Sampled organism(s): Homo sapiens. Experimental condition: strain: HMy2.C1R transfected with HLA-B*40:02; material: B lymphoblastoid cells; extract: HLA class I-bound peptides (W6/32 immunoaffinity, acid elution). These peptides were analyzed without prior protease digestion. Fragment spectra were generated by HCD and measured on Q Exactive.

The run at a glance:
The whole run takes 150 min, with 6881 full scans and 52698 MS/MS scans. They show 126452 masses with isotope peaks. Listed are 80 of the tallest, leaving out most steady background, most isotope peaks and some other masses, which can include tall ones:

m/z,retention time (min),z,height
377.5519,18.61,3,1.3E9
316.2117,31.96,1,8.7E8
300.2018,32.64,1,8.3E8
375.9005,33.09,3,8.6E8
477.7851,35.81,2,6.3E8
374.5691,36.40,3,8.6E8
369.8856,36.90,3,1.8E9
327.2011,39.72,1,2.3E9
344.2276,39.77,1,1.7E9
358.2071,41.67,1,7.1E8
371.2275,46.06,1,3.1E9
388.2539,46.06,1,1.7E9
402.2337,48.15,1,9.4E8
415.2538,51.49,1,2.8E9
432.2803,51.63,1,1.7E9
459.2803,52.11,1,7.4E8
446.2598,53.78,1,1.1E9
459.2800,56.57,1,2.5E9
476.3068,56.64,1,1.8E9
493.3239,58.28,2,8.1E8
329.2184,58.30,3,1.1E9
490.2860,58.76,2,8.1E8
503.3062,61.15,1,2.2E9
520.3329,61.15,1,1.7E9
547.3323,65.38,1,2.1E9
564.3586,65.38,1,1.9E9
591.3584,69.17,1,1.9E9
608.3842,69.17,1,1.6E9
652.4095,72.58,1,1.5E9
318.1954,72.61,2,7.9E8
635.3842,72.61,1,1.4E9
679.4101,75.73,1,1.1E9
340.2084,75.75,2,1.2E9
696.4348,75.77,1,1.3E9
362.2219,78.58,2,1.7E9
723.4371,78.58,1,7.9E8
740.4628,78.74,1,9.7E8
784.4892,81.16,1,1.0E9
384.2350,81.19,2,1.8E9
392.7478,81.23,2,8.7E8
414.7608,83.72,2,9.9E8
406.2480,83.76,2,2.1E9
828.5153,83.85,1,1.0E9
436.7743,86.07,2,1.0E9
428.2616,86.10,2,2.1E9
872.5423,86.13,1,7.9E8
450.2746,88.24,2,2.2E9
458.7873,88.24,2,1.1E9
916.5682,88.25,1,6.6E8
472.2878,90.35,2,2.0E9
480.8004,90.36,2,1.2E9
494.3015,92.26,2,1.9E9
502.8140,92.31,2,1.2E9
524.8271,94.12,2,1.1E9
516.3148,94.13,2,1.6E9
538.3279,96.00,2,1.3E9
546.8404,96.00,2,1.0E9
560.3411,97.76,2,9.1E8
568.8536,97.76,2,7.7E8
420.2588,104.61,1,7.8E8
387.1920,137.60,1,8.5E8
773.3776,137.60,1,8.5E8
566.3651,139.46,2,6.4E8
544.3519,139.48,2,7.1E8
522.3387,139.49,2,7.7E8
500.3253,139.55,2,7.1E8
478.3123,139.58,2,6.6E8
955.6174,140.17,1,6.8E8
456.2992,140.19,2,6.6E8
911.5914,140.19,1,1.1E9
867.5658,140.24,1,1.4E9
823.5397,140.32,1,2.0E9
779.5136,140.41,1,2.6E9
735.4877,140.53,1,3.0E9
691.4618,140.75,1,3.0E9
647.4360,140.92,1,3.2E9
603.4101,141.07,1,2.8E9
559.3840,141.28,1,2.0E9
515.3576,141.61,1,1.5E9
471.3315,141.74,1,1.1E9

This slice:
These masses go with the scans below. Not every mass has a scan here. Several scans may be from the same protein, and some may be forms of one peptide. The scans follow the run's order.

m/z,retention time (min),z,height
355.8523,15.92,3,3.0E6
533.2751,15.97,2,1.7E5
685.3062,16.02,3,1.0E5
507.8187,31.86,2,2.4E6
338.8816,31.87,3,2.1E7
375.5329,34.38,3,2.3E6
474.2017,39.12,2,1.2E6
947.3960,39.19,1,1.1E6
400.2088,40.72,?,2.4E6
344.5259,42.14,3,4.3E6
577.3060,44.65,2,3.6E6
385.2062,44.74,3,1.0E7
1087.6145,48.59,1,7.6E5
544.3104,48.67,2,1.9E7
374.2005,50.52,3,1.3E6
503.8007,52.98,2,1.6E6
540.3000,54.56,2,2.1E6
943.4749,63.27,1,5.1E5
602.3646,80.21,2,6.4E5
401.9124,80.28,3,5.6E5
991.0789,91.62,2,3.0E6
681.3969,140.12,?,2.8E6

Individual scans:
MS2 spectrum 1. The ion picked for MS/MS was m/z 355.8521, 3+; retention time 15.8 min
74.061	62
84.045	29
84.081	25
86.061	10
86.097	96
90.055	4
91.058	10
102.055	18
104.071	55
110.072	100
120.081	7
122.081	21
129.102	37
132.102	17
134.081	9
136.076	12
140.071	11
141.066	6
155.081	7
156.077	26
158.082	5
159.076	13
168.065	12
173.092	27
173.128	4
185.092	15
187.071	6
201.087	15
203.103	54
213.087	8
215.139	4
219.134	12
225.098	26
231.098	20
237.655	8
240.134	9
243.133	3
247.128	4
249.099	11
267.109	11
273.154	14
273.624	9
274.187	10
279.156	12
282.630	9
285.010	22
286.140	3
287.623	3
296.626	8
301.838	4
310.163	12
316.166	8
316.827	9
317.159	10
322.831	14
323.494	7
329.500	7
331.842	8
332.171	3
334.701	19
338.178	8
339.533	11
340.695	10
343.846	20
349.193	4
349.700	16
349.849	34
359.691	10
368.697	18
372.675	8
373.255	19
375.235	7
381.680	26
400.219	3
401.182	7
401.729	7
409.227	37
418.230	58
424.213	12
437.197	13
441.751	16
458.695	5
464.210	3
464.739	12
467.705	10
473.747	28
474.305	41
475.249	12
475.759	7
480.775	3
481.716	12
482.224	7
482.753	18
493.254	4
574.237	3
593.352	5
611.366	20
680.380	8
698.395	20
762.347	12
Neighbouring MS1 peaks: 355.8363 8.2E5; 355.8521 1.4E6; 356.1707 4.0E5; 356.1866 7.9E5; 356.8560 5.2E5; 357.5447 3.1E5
Annotation:
- H immonium, 110.072
- a1, 74.061
- y7++, 418.230
- a2, 203.103
- y4, 474.305
- y7-H2O++, 409.227
- prec-H2O+++, 349.849
- E-H2O immonium, 84.045
- y8-H2O++, 473.747
- y6, 698.395
- y5, 611.366
- b2, 231.098
- y3, 373.255
- E immonium, 102.055
- y8++, 482.753
- y6++, 349.700
- y7+++, 279.156
- y6-H2O++, 340.695
- y2, 274.187
- b2-H2O, 213.087
- y6-H2O, 680.380
- y4++, 237.655
- b5++, 296.626
- y5-H2O, 593.352
- b5-H2O++, 287.623
- b5-H2O, 574.237
Suggested sequence: TEHSHTVRV
Assignment confidence: high, 99%
Protein: LIM domain kinase 1 (LIMK1, P53667)

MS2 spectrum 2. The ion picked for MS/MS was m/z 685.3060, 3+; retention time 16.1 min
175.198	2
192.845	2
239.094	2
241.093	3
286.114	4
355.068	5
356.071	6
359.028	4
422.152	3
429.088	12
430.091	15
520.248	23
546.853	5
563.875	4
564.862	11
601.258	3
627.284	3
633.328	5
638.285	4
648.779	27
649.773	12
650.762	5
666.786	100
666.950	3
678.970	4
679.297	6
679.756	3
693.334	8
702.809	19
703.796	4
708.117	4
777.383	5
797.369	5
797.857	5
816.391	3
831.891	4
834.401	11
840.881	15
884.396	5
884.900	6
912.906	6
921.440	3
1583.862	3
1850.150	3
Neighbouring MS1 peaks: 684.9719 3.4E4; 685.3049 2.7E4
Annotation: -
Suggested sequence: unidentified

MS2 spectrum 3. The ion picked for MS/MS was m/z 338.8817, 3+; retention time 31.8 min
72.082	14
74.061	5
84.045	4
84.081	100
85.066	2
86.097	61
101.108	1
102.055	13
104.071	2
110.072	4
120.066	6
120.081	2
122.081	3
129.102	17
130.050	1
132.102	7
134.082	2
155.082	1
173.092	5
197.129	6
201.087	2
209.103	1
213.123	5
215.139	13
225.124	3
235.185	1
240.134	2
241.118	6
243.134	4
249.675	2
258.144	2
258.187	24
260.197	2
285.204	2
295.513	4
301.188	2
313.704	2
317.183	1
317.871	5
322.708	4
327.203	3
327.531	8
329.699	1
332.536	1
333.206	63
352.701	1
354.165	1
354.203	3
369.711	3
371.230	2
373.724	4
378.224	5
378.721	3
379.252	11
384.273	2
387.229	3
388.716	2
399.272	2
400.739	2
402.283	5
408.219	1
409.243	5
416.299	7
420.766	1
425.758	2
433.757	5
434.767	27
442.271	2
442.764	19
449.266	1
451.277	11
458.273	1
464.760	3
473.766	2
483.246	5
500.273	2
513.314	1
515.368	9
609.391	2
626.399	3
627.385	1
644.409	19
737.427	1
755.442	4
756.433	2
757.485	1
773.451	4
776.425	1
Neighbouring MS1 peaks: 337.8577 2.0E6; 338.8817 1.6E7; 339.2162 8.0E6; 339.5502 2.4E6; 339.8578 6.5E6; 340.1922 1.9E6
Annotation:
- K-NH3 immonium, 84.081
- prec-NH3+++, 333.206
- L/I immonium, 86.097
- y7-H2O++, 434.767
- y4++, 258.187
- y5, 644.409
- V immonium, 72.082
- EL-CO internal, 215.139
- E immonium, 102.055
- y6++, 379.252
- y4, 515.368
- y1, 132.102
- y3, 416.299
- b2-NH3, 241.118
- b6++, 378.224
- b4-NH3, 483.246
- b7-NH3++, 433.757
- EL internal, 243.134
- b6, 755.442
- E-H2O immonium, 84.045
- y5++, 322.708
- b3-NH3, 354.203
- b6-NH3++, 369.711
- y5-H2O, 626.399
- EL-H2O internal, 225.124
- b2-H2O, 240.134
- y3-NH3, 399.272
- VRK internal, 384.273
- y5-H2O++, 313.704
- b3, 371.230
- RK internal, 285.204
- b2, 258.144
- b4, 500.273
- b7++, 442.271
- y4-NH3++, 249.675
- y2, 260.197
- y5-NH3, 627.385
- EVRK internal, 513.314
- b6-H2O, 737.427
- a1, 101.108
Suggested sequence: KELEVRKL
Assignment confidence: high, 99%
Protein: NADH dehydrogenase [ubiquinone] 1 beta subcomplex subunit 5, mitochondrial (NDUFB5, O43674)

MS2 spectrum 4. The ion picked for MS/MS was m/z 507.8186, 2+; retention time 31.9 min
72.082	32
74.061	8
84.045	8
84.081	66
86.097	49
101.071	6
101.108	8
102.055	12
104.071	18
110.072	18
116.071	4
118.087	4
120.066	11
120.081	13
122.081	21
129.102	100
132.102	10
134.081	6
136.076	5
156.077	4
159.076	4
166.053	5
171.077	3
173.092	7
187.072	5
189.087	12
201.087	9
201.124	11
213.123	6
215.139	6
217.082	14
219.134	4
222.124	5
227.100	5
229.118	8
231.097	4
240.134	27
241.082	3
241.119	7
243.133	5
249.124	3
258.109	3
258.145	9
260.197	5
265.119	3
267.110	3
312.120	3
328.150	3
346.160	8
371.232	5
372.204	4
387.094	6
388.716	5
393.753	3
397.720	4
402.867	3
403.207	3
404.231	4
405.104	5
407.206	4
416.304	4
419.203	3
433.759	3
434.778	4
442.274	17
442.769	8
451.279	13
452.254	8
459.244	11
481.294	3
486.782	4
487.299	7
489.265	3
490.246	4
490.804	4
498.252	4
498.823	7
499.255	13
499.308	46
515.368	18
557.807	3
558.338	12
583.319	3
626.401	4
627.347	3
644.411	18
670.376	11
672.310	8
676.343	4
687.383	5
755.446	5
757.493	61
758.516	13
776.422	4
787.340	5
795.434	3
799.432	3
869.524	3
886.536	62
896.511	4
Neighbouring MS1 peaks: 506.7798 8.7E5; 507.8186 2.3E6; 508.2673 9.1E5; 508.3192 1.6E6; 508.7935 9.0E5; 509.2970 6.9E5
Same neutral mass as scan 3, in a different charge state and at about the same time. The peaks in common include scan 3's b3, b6, b7++, y1, y2, y3, y4 and y5.
Annotation:
- K-NH3 immonium, 84.081
- y7, 886.536
- y6, 757.493
- L/I immonium, 86.097
- prec-NH3++, 499.308
- V immonium, 72.082
- b2-H2O, 240.134
- y5, 644.411
- y4, 515.368
- b7++, 442.274
- E immonium, 102.055
- y1, 132.102
- b2, 258.145
- a1, 101.108
- E-H2O immonium, 84.045
- b2-NH3, 241.119
- prec-H2O++, 498.823
- y2, 260.197
- b6, 755.446
- b3, 371.232
- y3, 416.304
- y5-H2O, 626.401
- b7-NH3++, 433.759
- y7-NH3, 869.524
Suggested sequence: KELEVRKL
Assignment confidence: high, 99%
Protein: NADH dehydrogenase [ubiquinone] 1 beta subcomplex subunit 5, mitochondrial (NDUFB5, O43674)

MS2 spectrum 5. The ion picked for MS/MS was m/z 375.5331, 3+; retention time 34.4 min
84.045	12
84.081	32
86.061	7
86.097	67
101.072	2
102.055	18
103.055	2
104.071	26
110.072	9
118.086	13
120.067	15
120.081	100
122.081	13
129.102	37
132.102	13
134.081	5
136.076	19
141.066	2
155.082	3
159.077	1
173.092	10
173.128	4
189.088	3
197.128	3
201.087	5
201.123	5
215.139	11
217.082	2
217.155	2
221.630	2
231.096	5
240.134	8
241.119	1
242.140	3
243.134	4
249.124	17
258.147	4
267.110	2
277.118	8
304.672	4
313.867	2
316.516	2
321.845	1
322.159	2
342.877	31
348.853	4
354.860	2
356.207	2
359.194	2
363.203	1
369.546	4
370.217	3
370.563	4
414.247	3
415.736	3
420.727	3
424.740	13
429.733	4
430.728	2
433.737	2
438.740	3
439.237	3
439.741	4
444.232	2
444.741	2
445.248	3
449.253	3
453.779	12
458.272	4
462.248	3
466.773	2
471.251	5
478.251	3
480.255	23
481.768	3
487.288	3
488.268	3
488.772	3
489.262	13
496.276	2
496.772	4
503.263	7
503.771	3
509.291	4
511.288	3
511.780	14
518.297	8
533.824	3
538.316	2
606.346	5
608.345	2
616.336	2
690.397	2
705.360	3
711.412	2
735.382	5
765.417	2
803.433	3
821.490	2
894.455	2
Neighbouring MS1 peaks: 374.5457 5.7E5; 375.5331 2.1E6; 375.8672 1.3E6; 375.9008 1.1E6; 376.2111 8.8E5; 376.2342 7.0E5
Annotation:
- F immonium, 120.081
- L/I immonium, 86.097
- K-NH3 immonium, 84.081
- y8-H2O++, 480.255
- y1-H2O, 102.055
- a2, 249.124
- y1, 120.067
- y7++, 424.740
- y8++, 489.262
- E-H2O immonium, 84.045
- EL-CO internal, 215.139
- EK-H2O internal, 240.134
- b2, 277.118
- b8++, 503.263
- y5, 606.346
- y2-H2O, 231.096
- y6, 735.382
- EL internal, 243.134
- EK internal, 258.147
- y4, 478.251
- b7++, 438.740
- y7-H2O++, 415.736
- EKKT internal, 487.288
- y6-H2O++, 359.194
Suggested sequence: FELEKKTET
Assignment confidence: high, 99%
Protein: Centrosomal protein of 55 kDa (CEP55, Q53EZ4)

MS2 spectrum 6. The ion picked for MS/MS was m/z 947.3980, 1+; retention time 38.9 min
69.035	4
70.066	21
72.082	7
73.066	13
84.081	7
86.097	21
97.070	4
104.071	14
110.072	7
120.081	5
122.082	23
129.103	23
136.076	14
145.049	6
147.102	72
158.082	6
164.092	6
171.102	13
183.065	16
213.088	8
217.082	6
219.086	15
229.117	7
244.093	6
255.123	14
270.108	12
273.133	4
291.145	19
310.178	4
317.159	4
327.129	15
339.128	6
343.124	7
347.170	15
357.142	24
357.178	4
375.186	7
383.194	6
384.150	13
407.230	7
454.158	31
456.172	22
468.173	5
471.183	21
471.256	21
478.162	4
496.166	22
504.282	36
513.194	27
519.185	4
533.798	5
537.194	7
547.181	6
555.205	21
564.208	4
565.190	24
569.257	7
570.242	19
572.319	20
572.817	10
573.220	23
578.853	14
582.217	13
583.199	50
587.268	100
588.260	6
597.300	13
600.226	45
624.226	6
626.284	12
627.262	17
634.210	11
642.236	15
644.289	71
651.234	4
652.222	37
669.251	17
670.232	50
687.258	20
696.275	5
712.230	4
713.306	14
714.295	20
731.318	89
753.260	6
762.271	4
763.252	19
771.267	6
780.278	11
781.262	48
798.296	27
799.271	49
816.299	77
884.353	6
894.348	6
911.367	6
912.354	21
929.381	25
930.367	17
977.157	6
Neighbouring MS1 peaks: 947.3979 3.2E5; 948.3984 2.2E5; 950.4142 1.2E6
Annotation:
- y5, 587.268
- y7, 731.318
- b8, 816.299
- y6, 644.289
- b7-NH3, 670.232
- b8-NH3, 799.271
- b8-H2O, 798.296
- prec-H2O, 929.381
- SGPD internal, 357.142
- b6, 573.220
- PDNE internal, 456.172
- P immonium, 70.066
- L/I immonium, 86.097
- b6-H2O, 555.205
- b7, 687.258
- y7-NH3, 714.295
- y5-NH3, 570.242
- y6-NH3, 627.262
- prec-NH3, 930.367
- b7-H2O, 669.251
- PDN internal, 327.129
- y7-H2O, 713.306
- GPDN internal, 384.150
- GPD internal, 270.108
- y6-H2O, 626.284
- PD internal, 213.088
- b4-H2O, 343.124
- y5-H2O, 569.257
- y3, 375.186
- b2, 217.082
- NE internal, 244.093
- y3-H2O, 357.178
Suggested sequence: SESGPDNEL
Assignment confidence: high, 99%
Protein: E3 ubiquitin-protein ligase RNF135 (RNF135, Q8IUD6)

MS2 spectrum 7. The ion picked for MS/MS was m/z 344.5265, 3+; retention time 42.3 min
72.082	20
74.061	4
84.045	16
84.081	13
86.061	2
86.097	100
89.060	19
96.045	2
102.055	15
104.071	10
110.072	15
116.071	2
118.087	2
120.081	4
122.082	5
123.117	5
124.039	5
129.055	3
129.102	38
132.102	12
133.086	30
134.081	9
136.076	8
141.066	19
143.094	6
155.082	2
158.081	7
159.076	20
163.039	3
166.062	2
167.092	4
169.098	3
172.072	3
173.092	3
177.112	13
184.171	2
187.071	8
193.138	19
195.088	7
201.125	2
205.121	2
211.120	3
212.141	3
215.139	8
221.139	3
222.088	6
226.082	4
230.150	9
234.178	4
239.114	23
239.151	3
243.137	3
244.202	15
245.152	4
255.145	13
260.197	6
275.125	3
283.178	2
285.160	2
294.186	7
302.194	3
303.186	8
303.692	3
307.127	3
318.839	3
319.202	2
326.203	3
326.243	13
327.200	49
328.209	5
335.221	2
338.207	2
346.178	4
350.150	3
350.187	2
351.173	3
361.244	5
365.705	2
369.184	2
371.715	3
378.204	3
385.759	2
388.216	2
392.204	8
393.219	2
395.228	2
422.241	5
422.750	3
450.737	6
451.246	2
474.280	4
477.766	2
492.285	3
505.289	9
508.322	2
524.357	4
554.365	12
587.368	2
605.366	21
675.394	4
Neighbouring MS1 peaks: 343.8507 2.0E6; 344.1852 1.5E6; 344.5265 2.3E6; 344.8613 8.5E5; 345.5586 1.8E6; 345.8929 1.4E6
Annotation:
- L/I immonium, 86.097
- V immonium, 72.082
- E-H2O immonium, 84.045
- E immonium, 102.055
- H immonium, 110.072
- y2, 255.145
- y4, 505.289
- a2, 215.139
- y3, 392.204
- y8-H2O++, 450.737
- y6, 675.394
- b2, 243.137
- y6++, 338.207
- y1, 118.087
- y7++, 395.228
Suggested sequence: LENGIIHHV
Assignment confidence: high, 99%
Protein: Phosphatidylinositol 3,4,5-trisphosphate-dependent Rac exchanger 1 protein (PREX1, Q8TCU6) (or a close relative)

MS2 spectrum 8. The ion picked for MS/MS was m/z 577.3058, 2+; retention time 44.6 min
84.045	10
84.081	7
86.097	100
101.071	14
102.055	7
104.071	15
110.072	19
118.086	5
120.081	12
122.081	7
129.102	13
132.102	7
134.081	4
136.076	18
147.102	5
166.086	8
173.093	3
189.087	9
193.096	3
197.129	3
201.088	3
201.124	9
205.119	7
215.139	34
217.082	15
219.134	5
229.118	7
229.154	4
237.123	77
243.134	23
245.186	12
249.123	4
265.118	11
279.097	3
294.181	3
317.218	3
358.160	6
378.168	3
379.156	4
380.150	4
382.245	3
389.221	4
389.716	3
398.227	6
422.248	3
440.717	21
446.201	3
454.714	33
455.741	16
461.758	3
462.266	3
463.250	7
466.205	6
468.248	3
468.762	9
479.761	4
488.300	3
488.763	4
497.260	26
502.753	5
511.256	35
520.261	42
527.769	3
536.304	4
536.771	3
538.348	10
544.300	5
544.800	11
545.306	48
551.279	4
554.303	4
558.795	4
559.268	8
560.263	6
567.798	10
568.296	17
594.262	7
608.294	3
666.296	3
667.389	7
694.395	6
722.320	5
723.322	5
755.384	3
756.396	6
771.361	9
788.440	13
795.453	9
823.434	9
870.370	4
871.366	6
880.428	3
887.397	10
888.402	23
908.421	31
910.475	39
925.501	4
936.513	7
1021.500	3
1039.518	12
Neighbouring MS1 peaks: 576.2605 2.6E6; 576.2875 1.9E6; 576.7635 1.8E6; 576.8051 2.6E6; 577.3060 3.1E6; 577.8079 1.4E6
Annotation:
- L/I immonium, 86.097
- prec-CH4SO++, 545.306
- prec-H2O++, 568.296
- b7, 788.440
- F immonium, 120.081
- E-H2O immonium, 84.045
- a2, 201.124
- E immonium, 102.055
- b2, 229.118
- y8++, 463.250
- y1, 132.102
- K-NH3 immonium, 84.081
- y2, 219.134
- b9-H2O++, 502.753
- y8, 925.501
- y7++, 389.716
- y9++, 527.769
Suggested sequence: VEFRAGKM(ox)SL
Assignment confidence: high, 99%
Protein: Proteasomal ubiquitin receptor ADRM1 (ADRM1, Q16186)

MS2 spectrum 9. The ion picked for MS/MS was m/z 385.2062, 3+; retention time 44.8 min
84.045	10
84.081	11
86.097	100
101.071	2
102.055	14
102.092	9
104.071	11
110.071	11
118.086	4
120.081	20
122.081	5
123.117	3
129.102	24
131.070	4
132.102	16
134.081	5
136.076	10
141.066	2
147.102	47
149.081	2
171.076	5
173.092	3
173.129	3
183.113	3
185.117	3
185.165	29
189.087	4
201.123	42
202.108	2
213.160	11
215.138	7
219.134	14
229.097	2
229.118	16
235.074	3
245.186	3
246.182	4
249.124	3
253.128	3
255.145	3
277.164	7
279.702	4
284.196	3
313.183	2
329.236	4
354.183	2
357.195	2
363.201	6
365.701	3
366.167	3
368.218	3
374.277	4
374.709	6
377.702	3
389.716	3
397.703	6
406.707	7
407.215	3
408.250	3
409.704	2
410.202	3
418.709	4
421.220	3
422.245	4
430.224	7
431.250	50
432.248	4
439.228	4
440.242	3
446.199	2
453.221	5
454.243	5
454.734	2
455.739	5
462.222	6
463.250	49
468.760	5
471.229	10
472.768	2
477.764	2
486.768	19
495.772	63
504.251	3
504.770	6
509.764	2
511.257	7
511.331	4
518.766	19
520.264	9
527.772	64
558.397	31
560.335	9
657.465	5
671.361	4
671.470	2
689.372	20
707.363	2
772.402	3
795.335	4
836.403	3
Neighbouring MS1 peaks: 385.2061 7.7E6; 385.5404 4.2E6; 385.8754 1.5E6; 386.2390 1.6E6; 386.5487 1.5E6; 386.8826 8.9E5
The same neutral mass as scan 8, in a different charge state and at about the same time. The peaks in common include that scan's b2, y1, y2, y7++, y8++ and y9++.
Annotation:
- L/I immonium, 86.097
- y9++, 527.772
- y9-CH4SO++, 495.772
- y8-CH4SO++, 431.250
- y8++, 463.250
- a2, 201.123
- F immonium, 120.081
- y9-H2O++, 518.766
- b2, 229.118
- y1, 132.102
- E immonium, 102.055
- y2, 219.134
- K-NH3 immonium, 84.081
- E-H2O immonium, 84.045
- y8-H2O++, 454.243
- y7++, 389.716
- y3, 366.167
- y8-NH3++, 454.734
Suggested sequence: VEFRAGKM(ox)SL
Assignment confidence: high, 99%
Protein: Proteasomal ubiquitin receptor ADRM1 (ADRM1, Q16186)

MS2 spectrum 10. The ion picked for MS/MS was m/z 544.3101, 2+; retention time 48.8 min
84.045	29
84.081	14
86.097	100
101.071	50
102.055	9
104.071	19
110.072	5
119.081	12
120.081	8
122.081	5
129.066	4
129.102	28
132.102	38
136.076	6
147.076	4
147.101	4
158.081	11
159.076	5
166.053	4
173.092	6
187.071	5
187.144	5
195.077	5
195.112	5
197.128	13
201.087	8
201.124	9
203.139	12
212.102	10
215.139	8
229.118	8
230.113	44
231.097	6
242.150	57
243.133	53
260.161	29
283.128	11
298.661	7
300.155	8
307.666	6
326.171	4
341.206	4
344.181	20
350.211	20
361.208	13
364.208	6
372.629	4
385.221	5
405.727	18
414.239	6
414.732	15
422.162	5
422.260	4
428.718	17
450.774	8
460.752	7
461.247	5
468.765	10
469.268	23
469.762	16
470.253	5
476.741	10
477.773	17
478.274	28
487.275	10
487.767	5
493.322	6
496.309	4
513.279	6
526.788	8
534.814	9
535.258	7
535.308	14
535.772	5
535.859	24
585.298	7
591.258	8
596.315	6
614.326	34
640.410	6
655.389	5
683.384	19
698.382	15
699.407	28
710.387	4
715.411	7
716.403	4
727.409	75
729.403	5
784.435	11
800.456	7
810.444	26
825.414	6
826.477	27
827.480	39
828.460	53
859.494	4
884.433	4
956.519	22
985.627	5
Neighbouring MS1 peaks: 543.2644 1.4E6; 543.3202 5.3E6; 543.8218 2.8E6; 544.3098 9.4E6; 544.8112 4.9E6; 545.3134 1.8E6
Annotation:
- L/I immonium, 86.097
- b6, 727.409
- y2-H2O, 242.150
- y2-NH3, 243.133
- b7, 828.460
- Q immonium, 101.071
- QT internal, 230.113
- y1, 132.102
- b5, 614.326
- E-H2O immonium, 84.045
- y2, 260.161
- b7-H2O, 810.444
- b8, 956.519
- y3-NH3, 344.181
- b7-H2O++, 405.727
- b8-H2O++, 469.762
- b7++, 414.732
- prec-H2O++, 535.308
- y3, 361.208
- TI-H2O internal, 197.128
- QT-H2O internal, 212.102
- a2, 201.124
- E immonium, 102.055
- TI internal, 215.139
- b2, 229.118
- b5-H2O++, 298.661
- b5++, 307.666
- b5-H2O, 596.315
- b6++, 364.208
- b4, 513.279
- b3, 385.221
- b8-NH3++, 470.253
- TI-CO internal, 187.144
- y7, 859.494
- b6-NH3, 710.387
Suggested sequence: VERQTITQL
Assignment confidence: high, 99%
Protein: Centrosomal protein of 55 kDa (CEP55, Q53EZ4)
Another precursor seems to contribute: GEIRELKQL, charge 2, m/z 543.32; its peaks: b2 187.071, b3 300.155, b5 585.298, b6 698.382, b7 826.477

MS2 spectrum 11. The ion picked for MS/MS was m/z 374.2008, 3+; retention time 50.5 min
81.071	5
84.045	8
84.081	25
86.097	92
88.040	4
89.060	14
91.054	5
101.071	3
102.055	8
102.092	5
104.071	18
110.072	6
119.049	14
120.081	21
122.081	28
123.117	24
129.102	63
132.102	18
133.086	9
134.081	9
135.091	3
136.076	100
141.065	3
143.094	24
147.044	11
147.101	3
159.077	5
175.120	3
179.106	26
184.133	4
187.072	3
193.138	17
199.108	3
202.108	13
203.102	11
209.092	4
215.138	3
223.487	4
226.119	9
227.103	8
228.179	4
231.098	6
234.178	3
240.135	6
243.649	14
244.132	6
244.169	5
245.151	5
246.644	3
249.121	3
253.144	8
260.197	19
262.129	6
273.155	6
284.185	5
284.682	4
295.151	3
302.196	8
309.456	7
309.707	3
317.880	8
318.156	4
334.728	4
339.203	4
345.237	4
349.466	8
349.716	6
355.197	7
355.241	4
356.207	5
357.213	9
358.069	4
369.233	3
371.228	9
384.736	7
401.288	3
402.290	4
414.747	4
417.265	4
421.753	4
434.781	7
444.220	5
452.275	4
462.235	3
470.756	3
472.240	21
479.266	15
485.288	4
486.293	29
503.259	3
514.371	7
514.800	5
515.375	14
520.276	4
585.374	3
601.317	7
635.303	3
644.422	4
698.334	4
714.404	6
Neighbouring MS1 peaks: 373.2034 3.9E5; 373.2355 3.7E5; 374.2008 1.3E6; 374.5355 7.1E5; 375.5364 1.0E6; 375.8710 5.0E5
Annotation:
- Y immonium, 136.076
- L/I immonium, 86.097
- y4, 486.293
- K-NH3 immonium, 84.081
- DKID internal, 472.240
- y2, 260.197
- y1, 132.102
- y8++, 479.266
- y4++, 243.649
- y3-H2O, 371.228
- DKI internal, 357.213
- E-H2O immonium, 84.045
- E immonium, 102.055
- PEK internal, 355.197
- y5, 601.317
- y6, 714.404
- b5++, 318.156
- y7++, 421.753
- D immonium, 88.040
- b4, 520.276
- b5, 635.303
- y8-NH3++, 470.756
Suggested sequence: YDKIDPEKL
Assignment confidence: high, 99%
Protein: Acyl carrier protein, mitochondrial (NDUFAB1, O14561)

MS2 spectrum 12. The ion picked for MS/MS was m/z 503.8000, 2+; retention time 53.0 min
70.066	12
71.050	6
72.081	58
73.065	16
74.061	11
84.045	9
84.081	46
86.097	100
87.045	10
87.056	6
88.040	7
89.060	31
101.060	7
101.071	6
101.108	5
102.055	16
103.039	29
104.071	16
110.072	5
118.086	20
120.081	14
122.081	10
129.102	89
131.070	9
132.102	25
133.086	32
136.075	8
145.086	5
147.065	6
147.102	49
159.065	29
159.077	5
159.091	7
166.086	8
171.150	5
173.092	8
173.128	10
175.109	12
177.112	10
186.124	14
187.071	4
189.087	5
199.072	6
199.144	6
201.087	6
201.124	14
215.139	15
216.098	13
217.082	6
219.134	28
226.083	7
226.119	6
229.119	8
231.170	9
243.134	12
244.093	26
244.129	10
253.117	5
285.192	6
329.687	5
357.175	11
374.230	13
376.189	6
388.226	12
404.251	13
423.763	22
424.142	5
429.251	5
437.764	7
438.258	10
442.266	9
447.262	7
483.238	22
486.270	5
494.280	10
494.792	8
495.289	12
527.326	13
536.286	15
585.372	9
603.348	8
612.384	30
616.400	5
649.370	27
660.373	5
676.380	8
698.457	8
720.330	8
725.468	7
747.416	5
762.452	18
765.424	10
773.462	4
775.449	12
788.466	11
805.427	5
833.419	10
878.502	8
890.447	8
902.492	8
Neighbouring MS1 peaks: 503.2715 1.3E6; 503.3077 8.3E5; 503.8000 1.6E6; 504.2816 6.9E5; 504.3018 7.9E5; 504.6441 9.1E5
Annotation:
- L/I immonium, 86.097
- V immonium, 72.081
- K-NH3 immonium, 84.081
- y2, 219.134
- y1, 132.102
- F immonium, 120.081
- y2-H2O, 201.124
- y4, 404.251
- prec-NH3++, 495.289
- b7, 788.466
- b2, 244.129
- b8++, 438.258
- b5, 603.348
- y8, 878.502
- prec-H2O++, 494.792
- D immonium, 88.040
- b2-H2O, 226.119
- VGK internal, 285.192
- DFI internal, 376.189
- b8-H2O++, 429.251
- b4-H2O, 486.270
- a1, 101.108
- b6, 660.373
- y6, 616.400
Suggested sequence: KDFIVGKSL
Assignment confidence: high, 99%
Protein: EF-hand domain-containing protein 1 (EFHC1, Q5JVL4)

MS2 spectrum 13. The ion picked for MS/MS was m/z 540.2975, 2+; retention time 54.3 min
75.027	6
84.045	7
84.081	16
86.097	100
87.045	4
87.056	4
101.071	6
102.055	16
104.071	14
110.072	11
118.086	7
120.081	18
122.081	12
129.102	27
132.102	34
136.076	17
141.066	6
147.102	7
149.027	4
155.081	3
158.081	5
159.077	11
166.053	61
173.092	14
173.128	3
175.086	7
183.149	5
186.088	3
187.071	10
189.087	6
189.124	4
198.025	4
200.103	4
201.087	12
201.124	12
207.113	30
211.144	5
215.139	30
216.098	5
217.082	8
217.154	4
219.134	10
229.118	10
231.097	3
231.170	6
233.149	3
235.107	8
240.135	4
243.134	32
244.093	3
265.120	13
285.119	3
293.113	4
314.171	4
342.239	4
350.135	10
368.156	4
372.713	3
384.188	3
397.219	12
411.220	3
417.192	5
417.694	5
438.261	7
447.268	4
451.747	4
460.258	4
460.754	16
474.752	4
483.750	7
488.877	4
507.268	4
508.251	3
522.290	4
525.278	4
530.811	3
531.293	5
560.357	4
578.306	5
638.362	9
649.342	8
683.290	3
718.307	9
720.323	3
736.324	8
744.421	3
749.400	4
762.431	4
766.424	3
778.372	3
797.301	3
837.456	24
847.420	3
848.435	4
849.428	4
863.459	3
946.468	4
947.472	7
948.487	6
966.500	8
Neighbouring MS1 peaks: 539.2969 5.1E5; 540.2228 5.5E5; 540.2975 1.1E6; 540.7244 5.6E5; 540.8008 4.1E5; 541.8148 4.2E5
Annotation:
- L/I immonium, 86.097
- y1, 132.102
- b2, 243.134
- a2, 215.139
- y8, 837.456
- E immonium, 102.055
- y4, 397.219
- H immonium, 110.072
- y6, 638.362
- y9, 966.500
- E-H2O immonium, 84.045
- y9++, 483.750
- Q immonium, 101.071
- b9, 948.487
- prec-H2O++, 531.293
- b9++, 474.752
- b3, 314.171
- y5, 525.278
- y7-NH3, 749.400
- y2, 189.124
- QLQH internal, 507.268
- y5-NH3, 508.251
- y7, 766.424
Suggested sequence: IEAQLQHAGL
Assignment confidence: high, 99%
Protein: GDH/6PGL endoplasmic bifunctional protein (H6PD, O95479)

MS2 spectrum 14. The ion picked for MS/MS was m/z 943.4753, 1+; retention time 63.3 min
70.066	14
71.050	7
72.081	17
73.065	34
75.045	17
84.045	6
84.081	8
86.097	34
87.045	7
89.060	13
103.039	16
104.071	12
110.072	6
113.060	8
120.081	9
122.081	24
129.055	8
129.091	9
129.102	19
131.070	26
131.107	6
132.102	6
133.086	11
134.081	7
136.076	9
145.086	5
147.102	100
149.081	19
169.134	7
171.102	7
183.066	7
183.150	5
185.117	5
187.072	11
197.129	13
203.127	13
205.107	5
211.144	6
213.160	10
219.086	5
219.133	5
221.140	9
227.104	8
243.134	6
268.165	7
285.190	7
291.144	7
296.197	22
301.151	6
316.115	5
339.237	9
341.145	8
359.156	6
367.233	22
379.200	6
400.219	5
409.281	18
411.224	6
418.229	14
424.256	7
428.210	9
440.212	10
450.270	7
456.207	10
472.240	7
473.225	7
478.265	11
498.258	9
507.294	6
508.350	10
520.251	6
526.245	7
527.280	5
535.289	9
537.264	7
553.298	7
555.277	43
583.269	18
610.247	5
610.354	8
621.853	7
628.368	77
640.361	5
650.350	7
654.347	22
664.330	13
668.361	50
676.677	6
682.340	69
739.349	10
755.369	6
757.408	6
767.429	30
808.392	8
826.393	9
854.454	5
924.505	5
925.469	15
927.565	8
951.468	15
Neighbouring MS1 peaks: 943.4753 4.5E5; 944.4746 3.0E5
Annotation:
- y7, 628.368
- b7, 682.340
- a6, 555.277
- L/I immonium, 86.097
- a7, 654.347
- PLGV internal, 367.233
- b6, 583.269
- V immonium, 72.081
- prec-H2O, 925.469
- y5, 418.229
- P immonium, 70.066
- b7-H2O, 664.330
- b2, 187.072
- b8, 739.349
- b9, 826.393
- a5, 498.258
- y7-H2O, 610.354
- b9-H2O, 808.392
- b5, 526.245
- PLG internal, 268.165
- PLGVG internal, 424.256
- y8, 757.408
- GVGS internal, 301.151
- E-H2O immonium, 84.045
- b3, 316.115
- y5-H2O, 400.219
Suggested sequence: GEEPLGVGSV
Assignment confidence: high, 99%
Protein: Histidine--tRNA ligase, cytoplasmic (HARS1, P12081)

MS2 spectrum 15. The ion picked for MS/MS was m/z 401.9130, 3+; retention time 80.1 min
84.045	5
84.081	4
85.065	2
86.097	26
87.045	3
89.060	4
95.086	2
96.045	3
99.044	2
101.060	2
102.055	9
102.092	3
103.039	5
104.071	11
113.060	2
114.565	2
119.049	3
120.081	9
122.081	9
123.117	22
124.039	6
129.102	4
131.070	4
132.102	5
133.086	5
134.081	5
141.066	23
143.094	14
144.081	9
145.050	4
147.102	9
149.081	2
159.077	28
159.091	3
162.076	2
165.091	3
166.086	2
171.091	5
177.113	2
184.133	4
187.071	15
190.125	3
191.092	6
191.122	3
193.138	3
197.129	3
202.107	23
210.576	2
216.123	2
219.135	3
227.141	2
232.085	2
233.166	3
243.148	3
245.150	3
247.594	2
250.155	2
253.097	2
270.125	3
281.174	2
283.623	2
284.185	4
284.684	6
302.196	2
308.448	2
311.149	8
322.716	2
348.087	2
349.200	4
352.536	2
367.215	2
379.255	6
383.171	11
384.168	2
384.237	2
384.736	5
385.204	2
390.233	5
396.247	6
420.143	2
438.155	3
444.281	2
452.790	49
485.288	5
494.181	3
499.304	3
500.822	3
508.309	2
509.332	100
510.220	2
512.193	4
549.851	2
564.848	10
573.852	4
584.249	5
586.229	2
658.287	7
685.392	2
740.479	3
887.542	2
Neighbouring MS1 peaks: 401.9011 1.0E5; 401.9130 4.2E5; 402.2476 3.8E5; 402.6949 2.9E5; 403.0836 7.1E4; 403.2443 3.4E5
Annotation:
- y8++, 509.332
- y7++, 452.790
- a2, 159.077
- L/I immonium, 86.097
- b2, 187.071
- y9-H2O++, 564.848
- F immonium, 120.081
- E immonium, 102.055
- y6++, 379.255
- E-H2O immonium, 84.045
- y1, 132.102
- y9++, 573.852
- y2, 219.135
- y6-NH3, 740.479
- y8-NH3++, 500.822
- y7+++, 302.196
- y7-NH3++, 444.281
- y7-NH3, 887.542
- y5++, 322.716
Suggested sequence: GELFLRRISL
Assignment confidence: high, 99%
Protein: Translation initiation factor eIF2B subunit alpha (EIF2B1, Q14232)

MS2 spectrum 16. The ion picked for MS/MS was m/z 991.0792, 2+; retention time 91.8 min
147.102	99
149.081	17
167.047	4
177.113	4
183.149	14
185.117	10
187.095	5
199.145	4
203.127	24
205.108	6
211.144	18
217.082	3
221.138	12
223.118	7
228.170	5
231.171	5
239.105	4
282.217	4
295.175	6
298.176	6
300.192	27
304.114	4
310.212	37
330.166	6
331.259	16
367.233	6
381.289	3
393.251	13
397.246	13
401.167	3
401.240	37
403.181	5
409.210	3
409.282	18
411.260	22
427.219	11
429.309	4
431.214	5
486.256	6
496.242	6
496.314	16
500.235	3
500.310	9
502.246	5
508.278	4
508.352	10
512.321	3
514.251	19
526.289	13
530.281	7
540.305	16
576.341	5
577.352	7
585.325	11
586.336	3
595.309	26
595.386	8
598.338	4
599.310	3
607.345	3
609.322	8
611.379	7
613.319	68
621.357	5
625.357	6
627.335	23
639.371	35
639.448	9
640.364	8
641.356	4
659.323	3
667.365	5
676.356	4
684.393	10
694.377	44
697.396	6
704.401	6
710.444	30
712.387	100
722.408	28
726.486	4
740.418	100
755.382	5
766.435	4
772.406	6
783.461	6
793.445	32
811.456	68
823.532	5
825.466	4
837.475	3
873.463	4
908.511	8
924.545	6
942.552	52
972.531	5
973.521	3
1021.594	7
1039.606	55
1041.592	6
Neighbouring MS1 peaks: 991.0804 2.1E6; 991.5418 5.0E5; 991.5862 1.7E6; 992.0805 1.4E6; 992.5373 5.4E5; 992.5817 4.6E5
Annotation: -
Suggested sequence: unassigned

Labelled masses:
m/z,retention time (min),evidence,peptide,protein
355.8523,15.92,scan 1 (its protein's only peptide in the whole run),TEHSHTVRV,LIMK1 (rests on one peptide)
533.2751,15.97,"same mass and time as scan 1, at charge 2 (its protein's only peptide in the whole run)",TEHSHTVRV,LIMK1 (rests on one peptide)
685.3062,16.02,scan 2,unlabelled,-
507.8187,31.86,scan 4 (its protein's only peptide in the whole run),KELEVRKL,NDUFB5 (rests on one peptide)
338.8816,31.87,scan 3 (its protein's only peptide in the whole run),KELEVRKL,NDUFB5 (rests on one peptide)
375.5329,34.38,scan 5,FELEKKTET,CEP55
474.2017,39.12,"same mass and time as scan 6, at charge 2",SESGPDNEL,RNF135
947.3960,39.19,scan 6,SESGPDNEL,RNF135
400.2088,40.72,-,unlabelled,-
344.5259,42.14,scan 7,LENGIIHHV,PREX1 (or a close relative)
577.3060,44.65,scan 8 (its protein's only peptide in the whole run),VEFRAGKM(ox)SL,ADRM1 (rests on one peptide)
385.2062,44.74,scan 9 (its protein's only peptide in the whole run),VEFRAGKM(ox)SL,ADRM1 (rests on one peptide)
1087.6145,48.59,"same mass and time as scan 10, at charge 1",VERQTITQL,CEP55
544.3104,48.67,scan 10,VERQTITQL,CEP55
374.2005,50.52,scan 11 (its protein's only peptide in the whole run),YDKIDPEKL,NDUFAB1 (rests on one peptide)
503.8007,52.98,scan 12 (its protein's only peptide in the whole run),KDFIVGKSL,EFHC1 (rests on one peptide)
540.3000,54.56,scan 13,IEAQLQHAGL,H6PD
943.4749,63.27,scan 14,GEEPLGVGSV,HARS1
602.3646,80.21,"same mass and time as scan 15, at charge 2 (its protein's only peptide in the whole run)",GELFLRRISL,EIF2B1 (rests on one peptide)
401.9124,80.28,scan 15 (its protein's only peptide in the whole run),GELFLRRISL,EIF2B1 (rests on one peptide)
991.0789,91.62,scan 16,unlabelled,-
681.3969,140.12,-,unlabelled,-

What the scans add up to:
- Scans 5 and 10: 2 peptides of Centrosomal protein of 55 kDa (CEP55, Q53EZ4). These scans cover residues 203-211 and 250-258 of its 464 residues.